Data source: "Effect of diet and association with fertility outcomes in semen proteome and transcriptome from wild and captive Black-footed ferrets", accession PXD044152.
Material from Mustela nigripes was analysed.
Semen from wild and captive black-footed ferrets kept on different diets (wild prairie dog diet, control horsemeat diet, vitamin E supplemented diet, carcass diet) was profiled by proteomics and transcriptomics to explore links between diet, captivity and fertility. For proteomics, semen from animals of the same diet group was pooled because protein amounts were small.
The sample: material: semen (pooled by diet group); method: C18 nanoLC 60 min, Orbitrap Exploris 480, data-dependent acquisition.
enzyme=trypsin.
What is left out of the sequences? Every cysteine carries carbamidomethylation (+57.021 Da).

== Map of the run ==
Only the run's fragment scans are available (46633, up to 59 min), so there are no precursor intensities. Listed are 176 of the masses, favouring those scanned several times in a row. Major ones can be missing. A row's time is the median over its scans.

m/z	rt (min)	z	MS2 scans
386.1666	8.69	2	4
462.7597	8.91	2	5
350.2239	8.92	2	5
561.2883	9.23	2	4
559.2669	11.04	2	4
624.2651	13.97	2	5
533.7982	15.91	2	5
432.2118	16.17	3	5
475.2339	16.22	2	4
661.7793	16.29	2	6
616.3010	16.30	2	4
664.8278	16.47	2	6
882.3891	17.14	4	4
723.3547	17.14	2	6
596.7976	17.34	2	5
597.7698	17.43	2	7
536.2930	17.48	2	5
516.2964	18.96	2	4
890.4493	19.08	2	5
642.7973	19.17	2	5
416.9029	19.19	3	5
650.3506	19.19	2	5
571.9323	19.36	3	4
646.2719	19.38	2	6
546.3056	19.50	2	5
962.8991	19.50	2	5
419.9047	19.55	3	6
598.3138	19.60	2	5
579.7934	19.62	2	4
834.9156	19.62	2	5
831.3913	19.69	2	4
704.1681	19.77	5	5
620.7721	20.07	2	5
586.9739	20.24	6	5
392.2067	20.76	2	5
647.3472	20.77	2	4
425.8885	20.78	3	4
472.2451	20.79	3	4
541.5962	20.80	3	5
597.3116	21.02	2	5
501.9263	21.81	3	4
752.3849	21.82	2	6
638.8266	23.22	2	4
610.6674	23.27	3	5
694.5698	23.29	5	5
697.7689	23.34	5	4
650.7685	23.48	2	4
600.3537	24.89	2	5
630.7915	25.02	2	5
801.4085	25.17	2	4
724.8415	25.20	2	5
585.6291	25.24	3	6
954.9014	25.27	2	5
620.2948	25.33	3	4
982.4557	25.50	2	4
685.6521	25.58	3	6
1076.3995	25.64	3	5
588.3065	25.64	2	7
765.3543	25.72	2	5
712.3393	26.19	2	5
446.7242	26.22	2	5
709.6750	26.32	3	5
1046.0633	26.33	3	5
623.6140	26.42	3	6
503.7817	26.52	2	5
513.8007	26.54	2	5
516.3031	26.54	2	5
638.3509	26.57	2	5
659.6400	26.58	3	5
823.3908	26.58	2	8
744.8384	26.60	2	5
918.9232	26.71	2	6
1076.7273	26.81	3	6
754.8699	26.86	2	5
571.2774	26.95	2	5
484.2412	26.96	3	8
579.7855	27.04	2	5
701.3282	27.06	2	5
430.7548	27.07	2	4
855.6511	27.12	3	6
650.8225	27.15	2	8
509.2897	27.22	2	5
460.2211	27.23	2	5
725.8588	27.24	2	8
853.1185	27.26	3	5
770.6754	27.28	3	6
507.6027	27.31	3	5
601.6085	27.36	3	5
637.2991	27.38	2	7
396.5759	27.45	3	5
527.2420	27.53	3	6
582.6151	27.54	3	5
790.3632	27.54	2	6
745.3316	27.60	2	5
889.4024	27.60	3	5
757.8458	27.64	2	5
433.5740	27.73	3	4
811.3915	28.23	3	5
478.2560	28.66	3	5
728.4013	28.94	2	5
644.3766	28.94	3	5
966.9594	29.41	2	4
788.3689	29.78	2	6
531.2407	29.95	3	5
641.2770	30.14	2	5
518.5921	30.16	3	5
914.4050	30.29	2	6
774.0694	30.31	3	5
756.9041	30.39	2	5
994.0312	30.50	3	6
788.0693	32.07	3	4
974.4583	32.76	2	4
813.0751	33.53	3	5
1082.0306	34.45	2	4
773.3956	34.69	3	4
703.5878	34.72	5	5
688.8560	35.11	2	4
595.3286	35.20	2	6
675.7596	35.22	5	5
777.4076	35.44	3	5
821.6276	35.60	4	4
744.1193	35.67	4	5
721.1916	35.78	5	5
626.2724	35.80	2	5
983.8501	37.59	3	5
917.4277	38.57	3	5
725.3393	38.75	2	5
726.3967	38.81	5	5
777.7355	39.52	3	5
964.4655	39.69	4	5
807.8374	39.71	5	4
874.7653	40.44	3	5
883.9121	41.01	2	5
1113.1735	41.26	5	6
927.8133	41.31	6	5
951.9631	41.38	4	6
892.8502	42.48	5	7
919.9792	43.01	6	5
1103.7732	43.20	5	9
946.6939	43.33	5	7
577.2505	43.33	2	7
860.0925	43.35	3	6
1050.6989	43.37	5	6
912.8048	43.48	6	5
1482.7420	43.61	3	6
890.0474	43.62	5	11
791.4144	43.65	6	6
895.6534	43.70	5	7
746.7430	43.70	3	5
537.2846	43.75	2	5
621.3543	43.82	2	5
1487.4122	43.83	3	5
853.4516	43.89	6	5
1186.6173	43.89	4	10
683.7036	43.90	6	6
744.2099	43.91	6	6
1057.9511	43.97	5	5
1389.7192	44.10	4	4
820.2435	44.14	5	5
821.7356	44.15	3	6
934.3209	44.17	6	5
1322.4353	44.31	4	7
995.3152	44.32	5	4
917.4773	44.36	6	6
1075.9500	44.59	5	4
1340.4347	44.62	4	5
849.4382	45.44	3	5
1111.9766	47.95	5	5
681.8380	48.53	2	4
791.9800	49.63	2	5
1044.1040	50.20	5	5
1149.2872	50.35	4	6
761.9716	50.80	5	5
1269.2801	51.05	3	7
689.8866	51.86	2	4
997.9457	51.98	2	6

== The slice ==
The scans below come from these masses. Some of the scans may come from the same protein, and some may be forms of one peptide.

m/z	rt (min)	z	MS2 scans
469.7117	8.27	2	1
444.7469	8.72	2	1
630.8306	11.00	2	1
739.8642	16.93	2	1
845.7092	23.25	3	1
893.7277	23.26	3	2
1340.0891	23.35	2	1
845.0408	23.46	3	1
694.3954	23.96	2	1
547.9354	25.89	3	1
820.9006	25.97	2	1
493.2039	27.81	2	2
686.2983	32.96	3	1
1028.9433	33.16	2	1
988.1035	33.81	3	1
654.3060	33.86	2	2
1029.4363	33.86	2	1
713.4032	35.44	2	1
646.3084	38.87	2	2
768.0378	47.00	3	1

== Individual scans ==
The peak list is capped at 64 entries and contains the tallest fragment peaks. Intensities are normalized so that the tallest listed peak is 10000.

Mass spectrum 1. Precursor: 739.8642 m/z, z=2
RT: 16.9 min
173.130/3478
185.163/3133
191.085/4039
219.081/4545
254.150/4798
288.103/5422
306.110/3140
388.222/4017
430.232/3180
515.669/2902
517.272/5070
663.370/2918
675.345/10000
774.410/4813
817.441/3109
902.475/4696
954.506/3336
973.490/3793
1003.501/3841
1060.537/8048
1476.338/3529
What each peak is: 191.085 a2; 219.081 b2; 288.103 b3-H2O; 306.110 b3; 517.272 y5; 675.345 y7; 774.410 y8; 902.475 y9; 1003.501 y10; 1060.537 y11
Best hit: SMSIGTQVGTPTSGR (confidence 99%)
From: Acrosin-binding protein (ACRBP, M3YZJ0, Mustela putorius)

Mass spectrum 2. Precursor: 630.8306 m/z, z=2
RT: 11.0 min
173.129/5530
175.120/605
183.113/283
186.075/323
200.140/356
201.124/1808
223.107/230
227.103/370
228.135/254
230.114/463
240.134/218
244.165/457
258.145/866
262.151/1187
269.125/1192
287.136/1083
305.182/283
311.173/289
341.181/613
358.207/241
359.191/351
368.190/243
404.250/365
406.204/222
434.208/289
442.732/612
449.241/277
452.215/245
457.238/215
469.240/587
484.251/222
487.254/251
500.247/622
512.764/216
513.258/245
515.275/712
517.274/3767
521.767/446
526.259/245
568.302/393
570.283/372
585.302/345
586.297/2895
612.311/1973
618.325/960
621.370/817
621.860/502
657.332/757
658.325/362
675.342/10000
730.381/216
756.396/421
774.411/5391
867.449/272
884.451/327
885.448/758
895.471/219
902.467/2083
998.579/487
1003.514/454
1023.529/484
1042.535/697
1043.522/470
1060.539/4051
Against scan 1, this peptide measures about 218.07 Da lighter. Shared peaks include scan 1's y5, y7, y8, y9, y10 and y11.
What each peak is: 173.129 a2; 175.120 y1; 183.113 b2-H2O; 200.140 int(QV-CO); 201.124 b2; 228.135 int(QV); 230.114 int(TQ); 240.134 b3-H2O; 258.145 b3; 269.125 int(GTQ-H2O); 287.136 int(GTQ); 341.181 b4-H2O; 359.191 b4; 442.732 y9-H2O++; 469.240 b5-H2O; 487.254 b5; 500.247 y5-NH3; 517.274 y5; 521.767 y11-H2O++; 568.302 b6-H2O; 618.325 y6; 657.332 y7-H2O; 658.325 y7-NH3; 675.342 y7; 756.396 y8-H2O; 774.411 y8; 884.451 y9-H2O; 885.448 y9-NH3; 902.467 y9; 1003.514 y10; 1042.535 y11-H2O; 1043.522 y11-NH3; 1060.539 y11
Best hit: SIGTQVGTPTSGR (confidence 99%)
From: Acrosin-binding protein (ACRBP, M3YZJ0, Mustela putorius)

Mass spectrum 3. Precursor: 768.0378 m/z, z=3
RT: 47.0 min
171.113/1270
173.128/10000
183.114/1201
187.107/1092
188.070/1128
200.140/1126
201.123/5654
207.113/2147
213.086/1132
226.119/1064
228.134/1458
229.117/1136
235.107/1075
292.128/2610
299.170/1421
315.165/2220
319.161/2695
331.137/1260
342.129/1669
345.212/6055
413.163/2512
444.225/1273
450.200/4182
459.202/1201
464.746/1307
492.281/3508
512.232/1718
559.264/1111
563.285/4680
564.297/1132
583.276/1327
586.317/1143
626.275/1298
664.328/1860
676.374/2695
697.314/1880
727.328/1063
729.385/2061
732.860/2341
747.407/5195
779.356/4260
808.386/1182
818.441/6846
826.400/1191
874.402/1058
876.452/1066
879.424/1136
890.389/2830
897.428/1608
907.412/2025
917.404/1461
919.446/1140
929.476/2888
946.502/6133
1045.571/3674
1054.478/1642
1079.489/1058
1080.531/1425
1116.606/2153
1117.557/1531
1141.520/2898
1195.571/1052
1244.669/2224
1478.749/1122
What each peak is: 187.107 b2; 226.119 b3-H2O; 345.212 y3; 492.281 y4; 664.328 y6; 779.356 y7; 890.389 y8-NH3; 907.412 y8; 1054.478 y9; 1141.520 y10
Best hit: VSGWLQTEFLSFQDGDFPTK (confidence 90%)
From: Acrosin-binding protein (ACRBP, M3YZJ0, Mustela putorius)

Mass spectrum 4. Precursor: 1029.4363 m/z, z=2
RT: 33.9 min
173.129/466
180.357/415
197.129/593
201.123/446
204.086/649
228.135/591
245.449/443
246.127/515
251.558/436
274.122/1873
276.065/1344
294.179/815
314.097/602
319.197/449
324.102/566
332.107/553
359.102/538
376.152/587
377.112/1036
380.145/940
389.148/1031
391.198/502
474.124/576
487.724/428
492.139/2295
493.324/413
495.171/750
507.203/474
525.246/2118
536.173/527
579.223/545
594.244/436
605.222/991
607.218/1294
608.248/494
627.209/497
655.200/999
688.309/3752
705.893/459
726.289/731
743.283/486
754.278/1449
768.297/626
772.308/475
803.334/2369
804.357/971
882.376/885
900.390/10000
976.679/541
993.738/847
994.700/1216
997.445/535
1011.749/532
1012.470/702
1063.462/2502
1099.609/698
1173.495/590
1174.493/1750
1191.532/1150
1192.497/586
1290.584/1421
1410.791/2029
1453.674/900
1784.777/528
What each peak is: 228.135 int(VQ); 246.127 a2; 274.122 b2; 276.065 int(CD); 294.179 y2; 314.097 int(DTD-H2O); 324.102 int(YC); 332.107 int(DTD); 359.102 int(CDT-H2O); 376.152 int(YPN[Deamidated]); 377.112 int(CDT); 380.145 int(TDY); 389.148 b3; 391.198 int(YVQ); 492.139 int(CDTD); 495.171 int(DTDY); 525.246 y4; 605.222 b5; 607.218 int(PN[Deamidated]YCA); 688.309 y5; 768.297 b6; 803.334 y6; 900.390 y7; 1063.462 y8; 1174.493 y9-NH3; 1191.532 y9; 1290.584 y10; 1453.674 y11; 1784.777 y14
Best hit: ICDTDYVQYPN[Deamidated]YCAFK (confidence 99%)
From: Acrosin-binding protein (ACRBP, M3YZJ0, Mustela putorius)

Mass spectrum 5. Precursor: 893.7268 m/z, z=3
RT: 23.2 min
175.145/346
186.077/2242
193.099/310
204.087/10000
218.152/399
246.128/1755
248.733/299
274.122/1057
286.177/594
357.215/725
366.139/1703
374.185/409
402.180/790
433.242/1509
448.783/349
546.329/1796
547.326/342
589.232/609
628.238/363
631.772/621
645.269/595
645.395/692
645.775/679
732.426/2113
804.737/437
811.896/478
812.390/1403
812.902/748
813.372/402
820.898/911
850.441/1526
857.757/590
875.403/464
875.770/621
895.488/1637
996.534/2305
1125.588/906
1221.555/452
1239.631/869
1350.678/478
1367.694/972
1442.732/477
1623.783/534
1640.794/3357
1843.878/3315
What each peak is: 186.077 HexNAc-H2O; 204.087 HexNAc; 218.152 y2; 246.128 a2; 274.122 b2; 366.139 HexHexNAc; 374.185 a3; 402.180 b3; 433.242 y4; 546.329 y5; 628.238 b5-NH3; 645.269 b5; 645.395 y6; 732.426 y7; 820.898 Y0++; 895.488 y8; 996.534 y9; 1125.588 y10; 1239.631 y11; 1350.678 y12-NH3; 1367.694 y12; 1640.794 Y0; 1843.878 Y1
Best hit: CLQNETYSVLSQAK with an N-glycan of about 1038 Da, composition not settled (confidence 90%)
From: Acrosin-binding protein (ACRBP, M3YZJ0, Mustela putorius)

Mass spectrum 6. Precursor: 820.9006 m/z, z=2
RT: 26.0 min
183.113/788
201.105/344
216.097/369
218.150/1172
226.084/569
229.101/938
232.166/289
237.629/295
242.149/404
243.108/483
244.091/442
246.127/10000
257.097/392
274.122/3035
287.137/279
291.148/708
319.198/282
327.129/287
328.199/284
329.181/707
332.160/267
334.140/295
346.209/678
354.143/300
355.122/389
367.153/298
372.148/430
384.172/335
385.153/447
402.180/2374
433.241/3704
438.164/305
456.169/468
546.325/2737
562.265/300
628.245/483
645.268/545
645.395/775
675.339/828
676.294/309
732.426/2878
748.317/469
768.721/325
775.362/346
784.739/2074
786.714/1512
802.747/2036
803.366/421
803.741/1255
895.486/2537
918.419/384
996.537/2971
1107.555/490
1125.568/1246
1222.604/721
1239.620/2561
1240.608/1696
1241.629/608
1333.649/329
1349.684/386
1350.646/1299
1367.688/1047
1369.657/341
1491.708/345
What each peak is: 216.097 int(SQ); 218.150 y2; 226.084 int(NE-H2O); 242.149 int(LQ); 243.108 int(QN); 244.091 int(NE); 246.127 a2; 274.122 b2; 287.137 int(SQA); 328.199 y3-H2O; 329.181 y3-NH3; 346.209 y3; 384.172 b3-H2O; 385.153 b3-NH3; 402.180 b3; 433.241 y4; 546.325 y5; 628.245 b5-NH3; 645.268 b5; 645.395 y6; 675.339 y12-H2O++; 732.426 y7; 895.486 y8; 996.537 y9; 1125.568 y10; 1222.604 y11-NH3; 1239.620 y11; 1349.684 y12-H2O; 1350.646 y12-NH3; 1367.688 y12
Best hit: CLQNETYSVLSQAK (confidence 99%)
From: Acrosin-binding protein (ACRBP, M3YZJ0, Mustela putorius)

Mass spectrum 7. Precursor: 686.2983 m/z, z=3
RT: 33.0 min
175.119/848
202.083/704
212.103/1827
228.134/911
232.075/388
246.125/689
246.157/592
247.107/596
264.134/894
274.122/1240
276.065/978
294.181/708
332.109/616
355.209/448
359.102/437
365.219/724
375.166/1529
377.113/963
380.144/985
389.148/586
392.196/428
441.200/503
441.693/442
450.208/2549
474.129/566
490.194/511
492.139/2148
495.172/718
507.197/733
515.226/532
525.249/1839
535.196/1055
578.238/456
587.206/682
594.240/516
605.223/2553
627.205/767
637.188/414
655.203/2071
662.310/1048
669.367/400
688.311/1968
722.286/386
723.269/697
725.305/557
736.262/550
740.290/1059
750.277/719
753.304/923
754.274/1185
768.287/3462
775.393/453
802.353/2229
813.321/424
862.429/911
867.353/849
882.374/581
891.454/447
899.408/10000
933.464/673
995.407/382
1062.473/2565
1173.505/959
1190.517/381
Compared with scan 4, the neutral mass is about 0.98 Da lighter. Shared peaks include scan 4's b2, b3, b5, b6, y2, y4 and y5. Shifted by that mass: scan 4's y6 to 802.353, y7 to 899.408, y8 to 1062.473.
What each peak is: 212.103 int(PN); 228.134 int(VQ); 232.075 int(CA); 246.125 a2; 274.122 b2; 276.065 int(CD); 294.181 y2; 332.109 int(DTD); 359.102 int(CDT-H2O); 365.219 y3; 375.166 int(YPN); 377.113 int(CDT); 380.144 int(TDY); 389.148 b3; 441.693 y7-NH3++; 450.208 y7++; 490.194 b4; 492.139 int(CDTD); 495.172 int(DTDY); 525.249 y4; 535.196 int(PNYC); 587.206 b5-H2O; 605.223 b5; 688.311 y5; 740.290 a6; 750.277 b6-H2O; 753.304 int(PNYCAF); 768.287 b6; 802.353 y6; 867.353 b7; 882.374 y7-NH3; 899.408 y7; 995.407 b8; 1062.473 y8; 1173.505 y9-NH3; 1190.517 y9
Best hit: ICDTDYVQYPNYCAFK (confidence 99%)
From: Acrosin-binding protein (ACRBP, M3YZJ0, Mustela putorius)

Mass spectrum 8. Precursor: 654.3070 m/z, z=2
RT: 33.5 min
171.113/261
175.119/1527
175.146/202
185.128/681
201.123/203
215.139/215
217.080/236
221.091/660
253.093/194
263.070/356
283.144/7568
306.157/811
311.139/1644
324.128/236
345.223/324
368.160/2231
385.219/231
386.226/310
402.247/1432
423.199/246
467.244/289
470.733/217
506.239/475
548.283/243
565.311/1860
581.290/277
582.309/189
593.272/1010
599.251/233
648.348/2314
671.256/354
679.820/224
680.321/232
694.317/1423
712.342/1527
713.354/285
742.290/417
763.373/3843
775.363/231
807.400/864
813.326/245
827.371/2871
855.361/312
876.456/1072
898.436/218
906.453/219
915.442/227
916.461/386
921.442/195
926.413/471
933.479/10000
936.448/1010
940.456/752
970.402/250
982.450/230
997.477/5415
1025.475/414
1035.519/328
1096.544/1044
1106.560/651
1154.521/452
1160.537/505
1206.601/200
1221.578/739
What each peak is: 171.113 int(GL); 175.119 y1; 221.091 int(YG); 263.070 int(DM[Oxidation]); 283.144 a2; 311.139 b2; 345.223 y3; 368.160 b3; 385.219 y4-NH3; 402.247 y4; 470.733 y8++; 548.283 y5-NH3; 565.311 y5; 648.348 y6-CH4SO; 712.342 y6; 763.373 y7-CH4SO; 827.371 y7; 876.456 y8-CH4SO; 933.479 y9-CH4SO; 940.456 y8; 997.477 y9; 1096.544 y10-CH4SO; 1160.537 y10
Best hit: FYGLDM[Oxidation]YGGLR (confidence 99%)
From: Acrosin-binding protein (ACRBP, M3YZJ0, Mustela putorius)

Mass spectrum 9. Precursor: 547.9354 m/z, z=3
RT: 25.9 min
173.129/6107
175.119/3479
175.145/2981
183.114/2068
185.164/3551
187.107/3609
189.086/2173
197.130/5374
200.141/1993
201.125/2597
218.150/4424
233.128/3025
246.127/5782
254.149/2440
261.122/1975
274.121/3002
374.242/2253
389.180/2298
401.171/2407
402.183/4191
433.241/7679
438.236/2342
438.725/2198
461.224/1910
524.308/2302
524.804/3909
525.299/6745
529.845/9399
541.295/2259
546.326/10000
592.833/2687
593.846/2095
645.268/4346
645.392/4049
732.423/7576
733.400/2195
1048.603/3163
What each peak is: 200.141 y2-H2O; 201.125 y2-NH3; 218.150 y2; 246.127 a2; 274.121 b2; 402.183 b3; 433.241 y4; 546.326 y5; 645.268 b5; 645.392 y6; 732.423 y7
Best hit: CLQNETYSVLSQAK with an M+1 precursor (confidence 99%)
From: Acrosin-binding protein (ACRBP, M3YZJ0, Mustela putorius)

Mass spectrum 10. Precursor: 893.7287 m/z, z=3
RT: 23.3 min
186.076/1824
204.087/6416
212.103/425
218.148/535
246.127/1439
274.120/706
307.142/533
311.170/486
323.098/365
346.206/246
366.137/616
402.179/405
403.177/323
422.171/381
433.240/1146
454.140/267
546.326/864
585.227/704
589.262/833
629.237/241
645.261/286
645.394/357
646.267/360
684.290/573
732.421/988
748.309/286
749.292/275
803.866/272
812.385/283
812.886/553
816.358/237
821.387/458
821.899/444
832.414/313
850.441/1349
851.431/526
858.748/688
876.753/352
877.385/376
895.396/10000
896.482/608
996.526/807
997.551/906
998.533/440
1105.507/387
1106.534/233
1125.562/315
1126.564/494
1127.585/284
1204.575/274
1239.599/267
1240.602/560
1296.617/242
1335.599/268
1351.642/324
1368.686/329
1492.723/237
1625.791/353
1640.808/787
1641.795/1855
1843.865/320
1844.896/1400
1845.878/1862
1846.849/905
What each peak is: 186.076 HexNAc-H2O; 204.087 HexNAc; 218.148 y2; 246.127 a2; 274.120 b2; 346.206 y3; 366.137 HexHexNAc; 402.179 b3; 433.240 y4; 546.326 y5; 645.261 b5; 645.394 y6; 732.421 y7; 996.526 y9; 1125.562 y10; 1239.599 y11; 1640.808 Y0; 1843.865 Y1
Best hit: CLQNETYSVLSQAK plus an N-glycan near 1038 Da; its composition is open (confidence 90%)
From: Acrosin-binding protein (ACRBP, M3YZJ0, Mustela putorius)

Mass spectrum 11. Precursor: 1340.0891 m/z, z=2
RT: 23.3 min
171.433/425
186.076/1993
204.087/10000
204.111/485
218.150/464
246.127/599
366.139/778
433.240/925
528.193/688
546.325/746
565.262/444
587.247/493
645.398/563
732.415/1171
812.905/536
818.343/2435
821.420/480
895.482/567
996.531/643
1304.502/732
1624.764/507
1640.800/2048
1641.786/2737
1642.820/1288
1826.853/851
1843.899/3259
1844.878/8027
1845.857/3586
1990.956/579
What each peak is: 186.076 HexNAc-H2O; 204.087 HexNAc; 218.150 y2; 246.127 a2; 366.139 HexHexNAc; 433.240 y4; 528.193 Hex2HexNAc; 546.325 y5; 645.398 y6; 732.415 y7; 895.482 y8; 996.531 y9; 1640.800 Y0; 1843.899 Y1
Best hit: CLQNETYSVLSQAK carrying about 1038 Da of N-glycan of unsettled composition (confidence 90%)
From: Acrosin-binding protein (ACRBP, M3YZJ0, Mustela putorius)

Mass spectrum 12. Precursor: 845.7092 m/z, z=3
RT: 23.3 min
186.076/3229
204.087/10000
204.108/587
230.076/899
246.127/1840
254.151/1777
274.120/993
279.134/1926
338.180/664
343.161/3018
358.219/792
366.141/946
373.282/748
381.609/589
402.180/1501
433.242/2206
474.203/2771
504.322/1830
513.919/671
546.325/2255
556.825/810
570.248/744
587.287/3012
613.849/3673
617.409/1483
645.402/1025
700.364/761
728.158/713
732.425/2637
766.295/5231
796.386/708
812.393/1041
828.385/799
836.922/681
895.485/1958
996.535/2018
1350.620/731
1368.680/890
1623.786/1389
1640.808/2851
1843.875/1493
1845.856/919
What each peak is: 186.076 HexNAc-H2O; 204.087 HexNAc; 246.127 a2; 274.120 b2; 366.141 HexHexNAc; 402.180 b3; 433.242 y4; 546.325 y5; 645.402 y6; 732.425 y7; 895.485 y8; 996.535 y9; 1640.808 Y0; 1843.875 Y1
Best hit: CLQN[Glycan:HexNAc2Hex3]ETYSVLSQAK with an M+2 precursor (confidence 90%)
From: Acrosin-binding protein (ACRBP, M3YZJ0, Mustela putorius)

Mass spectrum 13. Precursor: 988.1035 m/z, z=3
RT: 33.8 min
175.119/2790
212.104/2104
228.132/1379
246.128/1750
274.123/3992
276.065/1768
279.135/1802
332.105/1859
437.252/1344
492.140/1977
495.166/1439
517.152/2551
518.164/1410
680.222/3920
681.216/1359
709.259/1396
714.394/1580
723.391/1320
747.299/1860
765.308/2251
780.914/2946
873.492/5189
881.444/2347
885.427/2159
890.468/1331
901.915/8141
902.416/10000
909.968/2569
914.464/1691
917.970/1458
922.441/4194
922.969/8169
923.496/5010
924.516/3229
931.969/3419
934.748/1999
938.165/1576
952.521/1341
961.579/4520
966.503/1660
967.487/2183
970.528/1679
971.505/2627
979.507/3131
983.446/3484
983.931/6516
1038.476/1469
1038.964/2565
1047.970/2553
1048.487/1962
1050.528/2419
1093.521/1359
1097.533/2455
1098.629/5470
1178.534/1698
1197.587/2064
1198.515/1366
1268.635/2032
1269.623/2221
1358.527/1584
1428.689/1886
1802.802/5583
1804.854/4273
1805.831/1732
What each peak is: 175.119 y1; 246.128 a2; 274.123 b2; 492.140 int(CDTD); 901.915 y14++; 902.416 y14++ iso1; 922.441 y7; 983.446 y15++; 1038.476 y16-H2O++; 1038.964 y16-NH3++; 1050.528 y8; 1178.534 y18++; 1197.587 y9; 1268.635 y10; 1802.802 y14
Best hit: ICDTDYVQYPNYCAFKSQQCLMR with an M+2 precursor (confidence 90%)
From: Acrosin-binding protein (ACRBP, M3YZJ0, Mustela putorius)

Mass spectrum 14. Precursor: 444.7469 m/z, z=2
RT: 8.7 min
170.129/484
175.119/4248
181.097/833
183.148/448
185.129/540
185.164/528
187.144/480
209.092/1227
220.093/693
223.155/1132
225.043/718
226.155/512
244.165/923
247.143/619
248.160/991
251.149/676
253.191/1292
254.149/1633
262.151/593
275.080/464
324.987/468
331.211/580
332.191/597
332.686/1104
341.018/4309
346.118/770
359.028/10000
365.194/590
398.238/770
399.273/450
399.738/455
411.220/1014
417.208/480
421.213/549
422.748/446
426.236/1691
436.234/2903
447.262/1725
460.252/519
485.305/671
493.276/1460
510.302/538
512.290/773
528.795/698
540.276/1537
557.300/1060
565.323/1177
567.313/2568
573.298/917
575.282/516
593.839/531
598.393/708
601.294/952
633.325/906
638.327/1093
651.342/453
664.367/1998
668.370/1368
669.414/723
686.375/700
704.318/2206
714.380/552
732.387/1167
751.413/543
What each peak is: 175.119 y1; 436.234 p-NH3++; 573.298 a5; 601.294 b5; 633.325 y5; 714.380 b6; 732.387 y6
Best hit: RVEESLR (confidence 90%)
From: Protein FAM205A (FAM205A, A0A8U0SM01, Mustela putorius)

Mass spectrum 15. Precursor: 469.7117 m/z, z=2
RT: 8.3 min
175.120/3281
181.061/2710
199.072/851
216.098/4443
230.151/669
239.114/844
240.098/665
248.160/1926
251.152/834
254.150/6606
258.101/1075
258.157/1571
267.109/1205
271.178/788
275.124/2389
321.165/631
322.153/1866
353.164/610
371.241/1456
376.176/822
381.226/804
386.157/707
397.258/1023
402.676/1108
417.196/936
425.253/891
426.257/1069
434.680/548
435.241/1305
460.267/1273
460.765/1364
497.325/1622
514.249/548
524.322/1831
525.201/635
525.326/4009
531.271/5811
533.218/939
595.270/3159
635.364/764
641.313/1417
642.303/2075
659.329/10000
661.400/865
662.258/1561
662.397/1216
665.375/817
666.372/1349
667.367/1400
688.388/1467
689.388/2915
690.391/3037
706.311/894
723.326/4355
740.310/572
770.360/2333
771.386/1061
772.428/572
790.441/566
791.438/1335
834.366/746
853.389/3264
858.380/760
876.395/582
What each peak is: 175.120 y1; 199.072 b2-NH3; 216.098 b2; 258.157 y2-CH4SO; 322.153 y2; 371.241 y3-CH4SO; 435.241 y3; 531.271 y4-CH4SO; 595.270 y4; 659.329 y5-CH4SO; 706.311 y5-NH3; 723.326 y5; 834.366 y6-NH3
Best hit: SQQCLM[Oxidation]R (confidence 99%)
From: Acrosin-binding protein (ACRBP, M3YZJ0, Mustela putorius)

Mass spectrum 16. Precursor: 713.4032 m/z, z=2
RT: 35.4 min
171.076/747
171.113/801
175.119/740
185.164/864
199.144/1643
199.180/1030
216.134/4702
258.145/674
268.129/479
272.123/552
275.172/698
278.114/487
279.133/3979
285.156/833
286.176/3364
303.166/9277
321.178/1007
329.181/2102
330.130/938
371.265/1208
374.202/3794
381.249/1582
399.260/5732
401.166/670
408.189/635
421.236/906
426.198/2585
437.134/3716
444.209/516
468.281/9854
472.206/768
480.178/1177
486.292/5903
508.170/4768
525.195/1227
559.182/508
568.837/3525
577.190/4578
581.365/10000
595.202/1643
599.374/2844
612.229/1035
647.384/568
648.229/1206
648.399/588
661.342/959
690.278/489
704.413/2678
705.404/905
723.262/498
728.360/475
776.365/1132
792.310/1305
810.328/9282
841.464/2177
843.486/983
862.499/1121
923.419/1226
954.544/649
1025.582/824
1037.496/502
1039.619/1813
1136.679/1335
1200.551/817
What each peak is: 171.076 b2-H2O; 258.145 y2-NH3; 272.123 b3-H2O; 275.172 y2; 568.837 y10++; 843.486 y7; 1039.619 y9; 1136.679 y10
Best hit: STTPPVLQLVDQK (confidence 60%); or something unlisted (confidence 40%)
From: Protein FAM205A (FAM205A, A0A8U0SM01, Mustela putorius), if the peptide is right

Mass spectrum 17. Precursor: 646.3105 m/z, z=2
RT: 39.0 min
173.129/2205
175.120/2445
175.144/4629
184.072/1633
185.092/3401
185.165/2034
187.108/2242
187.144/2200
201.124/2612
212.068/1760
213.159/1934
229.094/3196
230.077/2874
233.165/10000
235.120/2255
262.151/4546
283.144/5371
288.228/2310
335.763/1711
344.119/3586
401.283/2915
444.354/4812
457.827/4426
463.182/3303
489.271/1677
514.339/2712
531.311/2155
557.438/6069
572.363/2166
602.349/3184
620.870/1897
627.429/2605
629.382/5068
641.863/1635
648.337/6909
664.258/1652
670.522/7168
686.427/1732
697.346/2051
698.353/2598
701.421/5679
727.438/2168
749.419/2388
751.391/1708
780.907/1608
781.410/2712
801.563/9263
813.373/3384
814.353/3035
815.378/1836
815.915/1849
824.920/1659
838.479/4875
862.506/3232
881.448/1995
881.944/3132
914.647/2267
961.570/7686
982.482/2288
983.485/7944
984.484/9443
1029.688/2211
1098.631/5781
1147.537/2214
What each peak is: 175.120 y1; 283.144 a2
Best hit: FYGLDMYGGLR (confidence 60%); or something unlisted (confidence 40%)
From: Acrosin-binding protein (ACRBP, M3YZJ0, Mustela putorius), if the peptide is right

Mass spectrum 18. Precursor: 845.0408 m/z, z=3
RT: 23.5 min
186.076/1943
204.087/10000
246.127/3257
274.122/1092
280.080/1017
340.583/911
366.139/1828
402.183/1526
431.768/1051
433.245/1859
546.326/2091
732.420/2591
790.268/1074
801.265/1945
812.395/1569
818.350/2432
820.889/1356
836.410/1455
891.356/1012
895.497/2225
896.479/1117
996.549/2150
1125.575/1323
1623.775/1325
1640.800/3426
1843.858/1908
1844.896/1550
What each peak is: 186.076 HexNAc-H2O; 204.087 HexNAc; 246.127 a2; 274.122 b2; 366.139 HexHexNAc; 402.183 b3; 433.245 y4; 546.326 y5; 732.420 y7; 820.889 Y0++; 891.356 b7-H2O; 895.497 y8; 996.549 y9; 1125.575 y10; 1640.800 Y0; 1843.858 Y1
Best hit: CLQN[Glycan:HexNAc2Hex3]ETYSVLSQAK (confidence 90%)
From: Acrosin-binding protein (ACRBP, M3YZJ0, Mustela putorius)

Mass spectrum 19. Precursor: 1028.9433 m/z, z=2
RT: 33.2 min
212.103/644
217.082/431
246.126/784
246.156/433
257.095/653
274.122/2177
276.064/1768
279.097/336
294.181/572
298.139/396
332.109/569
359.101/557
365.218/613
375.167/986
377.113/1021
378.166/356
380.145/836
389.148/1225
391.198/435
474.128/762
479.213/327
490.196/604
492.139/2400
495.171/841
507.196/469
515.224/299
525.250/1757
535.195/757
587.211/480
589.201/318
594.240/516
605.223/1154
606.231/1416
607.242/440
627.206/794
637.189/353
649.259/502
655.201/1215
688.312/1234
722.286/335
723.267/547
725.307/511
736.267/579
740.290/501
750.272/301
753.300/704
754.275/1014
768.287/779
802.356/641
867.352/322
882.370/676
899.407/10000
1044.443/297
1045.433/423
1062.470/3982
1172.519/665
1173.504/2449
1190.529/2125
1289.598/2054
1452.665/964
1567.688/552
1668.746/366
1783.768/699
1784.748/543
The same neutral mass as scan 7, at another charge and at about the same time. Recurring here: scan 7's y2, y3, y4, y5, y6, y7, y8 and y9.
What each peak is: 212.103 int(PN); 217.082 int(DT); 246.126 a2; 274.122 b2; 276.064 int(CD); 279.097 int(DY); 294.181 y2; 332.109 int(DTD); 359.101 int(CDT-H2O); 365.218 y3; 375.167 int(YPN); 377.113 int(CDT); 378.166 int(DYV); 380.145 int(TDY); 389.148 b3; 391.198 int(YVQ); 479.213 int(TDYV); 490.196 b4; 492.139 int(CDTD); 495.171 int(DTDY); 525.250 y4; 535.195 int(PNYC); 587.211 b5-H2O; 605.223 b5; 606.231 int(PNYCA); 688.312 y5; 740.290 a6; 750.272 b6-H2O; 753.300 int(PNYCAF); 768.287 b6; 802.356 y6; 867.352 b7; 899.407 y7; 1062.470 y8; 1173.504 y9-NH3; 1190.529 y9; 1289.598 y10; 1452.665 y11; 1567.688 y12; 1668.746 y13; 1783.768 y14
Best hit: ICDTDYVQYPNYCAFK (confidence 99%)
From: Acrosin-binding protein (ACRBP, M3YZJ0, Mustela putorius)

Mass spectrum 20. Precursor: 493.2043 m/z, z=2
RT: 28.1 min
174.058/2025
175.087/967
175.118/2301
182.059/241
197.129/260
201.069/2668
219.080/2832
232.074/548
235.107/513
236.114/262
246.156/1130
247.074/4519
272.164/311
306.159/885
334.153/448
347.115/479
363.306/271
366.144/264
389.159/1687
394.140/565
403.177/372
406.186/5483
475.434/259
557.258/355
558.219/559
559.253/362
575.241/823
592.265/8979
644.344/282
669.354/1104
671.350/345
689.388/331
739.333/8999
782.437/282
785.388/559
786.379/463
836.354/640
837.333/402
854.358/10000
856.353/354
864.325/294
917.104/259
What each peak is: 175.118 y1; 219.080 a2; 232.074 int(CA); 246.156 y2; 247.074 b2; 306.159 int(FW-CO); 334.153 int(FW); 347.115 int(WC); 366.144 a3; 389.159 y3-NH3; 394.140 b3; 406.186 y3; 575.241 y4-NH3; 592.265 y4; 739.333 y5; 836.354 y6-H2O; 837.333 y6-NH3; 854.358 y6
Best hit: MDFWCAR (confidence 99%)
From: Acrosin-binding protein (ACRBP, M3YZJ0, Mustela putorius)

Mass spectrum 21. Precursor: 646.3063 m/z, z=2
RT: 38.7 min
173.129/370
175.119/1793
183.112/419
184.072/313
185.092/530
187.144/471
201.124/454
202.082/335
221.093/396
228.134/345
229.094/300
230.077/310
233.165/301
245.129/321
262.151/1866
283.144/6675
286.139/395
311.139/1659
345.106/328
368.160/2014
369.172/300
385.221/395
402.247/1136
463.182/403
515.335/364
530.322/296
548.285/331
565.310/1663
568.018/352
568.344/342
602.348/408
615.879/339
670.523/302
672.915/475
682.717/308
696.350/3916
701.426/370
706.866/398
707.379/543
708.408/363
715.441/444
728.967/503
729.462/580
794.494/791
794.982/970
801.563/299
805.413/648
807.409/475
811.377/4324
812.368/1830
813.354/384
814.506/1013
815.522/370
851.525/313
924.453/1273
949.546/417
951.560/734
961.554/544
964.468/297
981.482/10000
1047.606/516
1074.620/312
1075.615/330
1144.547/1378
Relative to scan 8, the neutral mass is about 16.00 Da lighter. The peaks in common include scan 8's b2, b3, y1, y4 and y5. Moved by the same mass: that scan's y6 to 696.350, y7 to 811.377, y8 to 924.453, y9 to 981.482, y10 to 1144.547.
What each peak is: 175.119 y1; 221.093 int(YG); 228.134 int(GGL); 283.144 a2; 286.139 int(GLD); 311.139 b2; 368.160 b3; 385.221 y4-NH3; 402.247 y4; 548.285 y5-NH3; 565.310 y5; 696.350 y6; 811.377 y7; 924.453 y8; 981.482 y9; 1144.547 y10
Best hit: FYGLDMYGGLR (confidence 90%)
From: Acrosin-binding protein (ACRBP, M3YZJ0, Mustela putorius)

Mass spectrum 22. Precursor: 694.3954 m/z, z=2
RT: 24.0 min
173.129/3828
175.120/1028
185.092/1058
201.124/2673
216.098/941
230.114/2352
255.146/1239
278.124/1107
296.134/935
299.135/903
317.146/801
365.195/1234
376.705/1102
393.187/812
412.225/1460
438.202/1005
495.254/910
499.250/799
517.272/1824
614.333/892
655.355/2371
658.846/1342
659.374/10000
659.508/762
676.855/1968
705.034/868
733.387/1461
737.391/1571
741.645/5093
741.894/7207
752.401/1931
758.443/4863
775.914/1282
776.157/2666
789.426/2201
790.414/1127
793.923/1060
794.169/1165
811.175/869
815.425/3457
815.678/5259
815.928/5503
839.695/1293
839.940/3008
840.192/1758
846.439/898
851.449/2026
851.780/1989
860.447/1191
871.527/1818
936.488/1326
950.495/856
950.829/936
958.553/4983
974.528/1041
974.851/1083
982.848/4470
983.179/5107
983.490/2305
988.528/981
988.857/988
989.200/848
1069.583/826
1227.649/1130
What each peak is: 173.129 a2; 201.124 b2; 216.098 int(SAG); 230.114 int(AGT); 299.135 int(TQS-H2O); 317.146 int(TQS); 499.250 b5-H2O; 659.374 y7; 758.443 y8; 871.527 y9; 958.553 y10; 1069.583 y11-NH3
Best hit: SLTQSIVPSAGTVK (confidence 90%)
From: Protein FAM205A (FAM205A, A0A8U0SM01, Mustela putorius)

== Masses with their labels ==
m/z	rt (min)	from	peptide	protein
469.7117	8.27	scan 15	SQQCLM[Oxidation]R	ACRBP
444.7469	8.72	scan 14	RVEESLR	FAM205A
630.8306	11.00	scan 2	SIGTQVGTPTSGR	ACRBP
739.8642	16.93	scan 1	SMSIGTQVGTPTSGR	ACRBP
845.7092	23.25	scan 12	CLQN[Glycan:HexNAc2Hex3]ETYSVLSQAK with an M+2 precursor	ACRBP
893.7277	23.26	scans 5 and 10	CLQNETYSVLSQAK plus an N-glycan near 1038 Da; its composition is open	ACRBP
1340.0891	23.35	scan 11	CLQNETYSVLSQAK with an N-glycan of about 1038 Da, composition not settled	ACRBP
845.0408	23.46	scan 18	CLQN[Glycan:HexNAc2Hex3]ETYSVLSQAK	ACRBP
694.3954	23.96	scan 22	SLTQSIVPSAGTVK	FAM205A
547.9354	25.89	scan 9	CLQNETYSVLSQAK with an M+1 precursor	ACRBP
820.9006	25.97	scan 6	CLQNETYSVLSQAK	ACRBP
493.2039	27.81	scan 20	MDFWCAR	ACRBP
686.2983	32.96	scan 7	ICDTDYVQYPNYCAFK	ACRBP
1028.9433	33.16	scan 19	ICDTDYVQYPNYCAFK	ACRBP
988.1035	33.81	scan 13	ICDTDYVQYPNYCAFKSQQCLMR with an M+2 precursor	ACRBP
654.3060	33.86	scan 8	FYGLDM[Oxidation]YGGLR	ACRBP
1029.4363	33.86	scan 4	ICDTDYVQYPN[Deamidated]YCAFK	ACRBP
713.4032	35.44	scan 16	STTPPVLQLVDQK (uncertain)	FAM205A, if the peptide is right
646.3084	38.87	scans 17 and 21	FYGLDMYGGLR	ACRBP
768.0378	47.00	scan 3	VSGWLQTEFLSFQDGDFPTK	ACRBP

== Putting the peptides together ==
- Scans 1, 2, 3, 4, 5, 6, 7, 8, 9, 10, 11, 12, 13, 15, 18, 19, 20 and 21: 9 peptides of Acrosin-binding protein (ACRBP, M3YZJ0, Mustela putorius). These scans cover residues 413-445, 456-498 and 509-522 of its 543 residues. Scan 17 may belong here too.
- Scans 14 and 22: 2 peptides of Protein FAM205A (FAM205A, A0A8U0SM01, Mustela putorius). These scans cover residues 178-191 and 313-319 of its 1338 residues. Scan 16 may belong here too.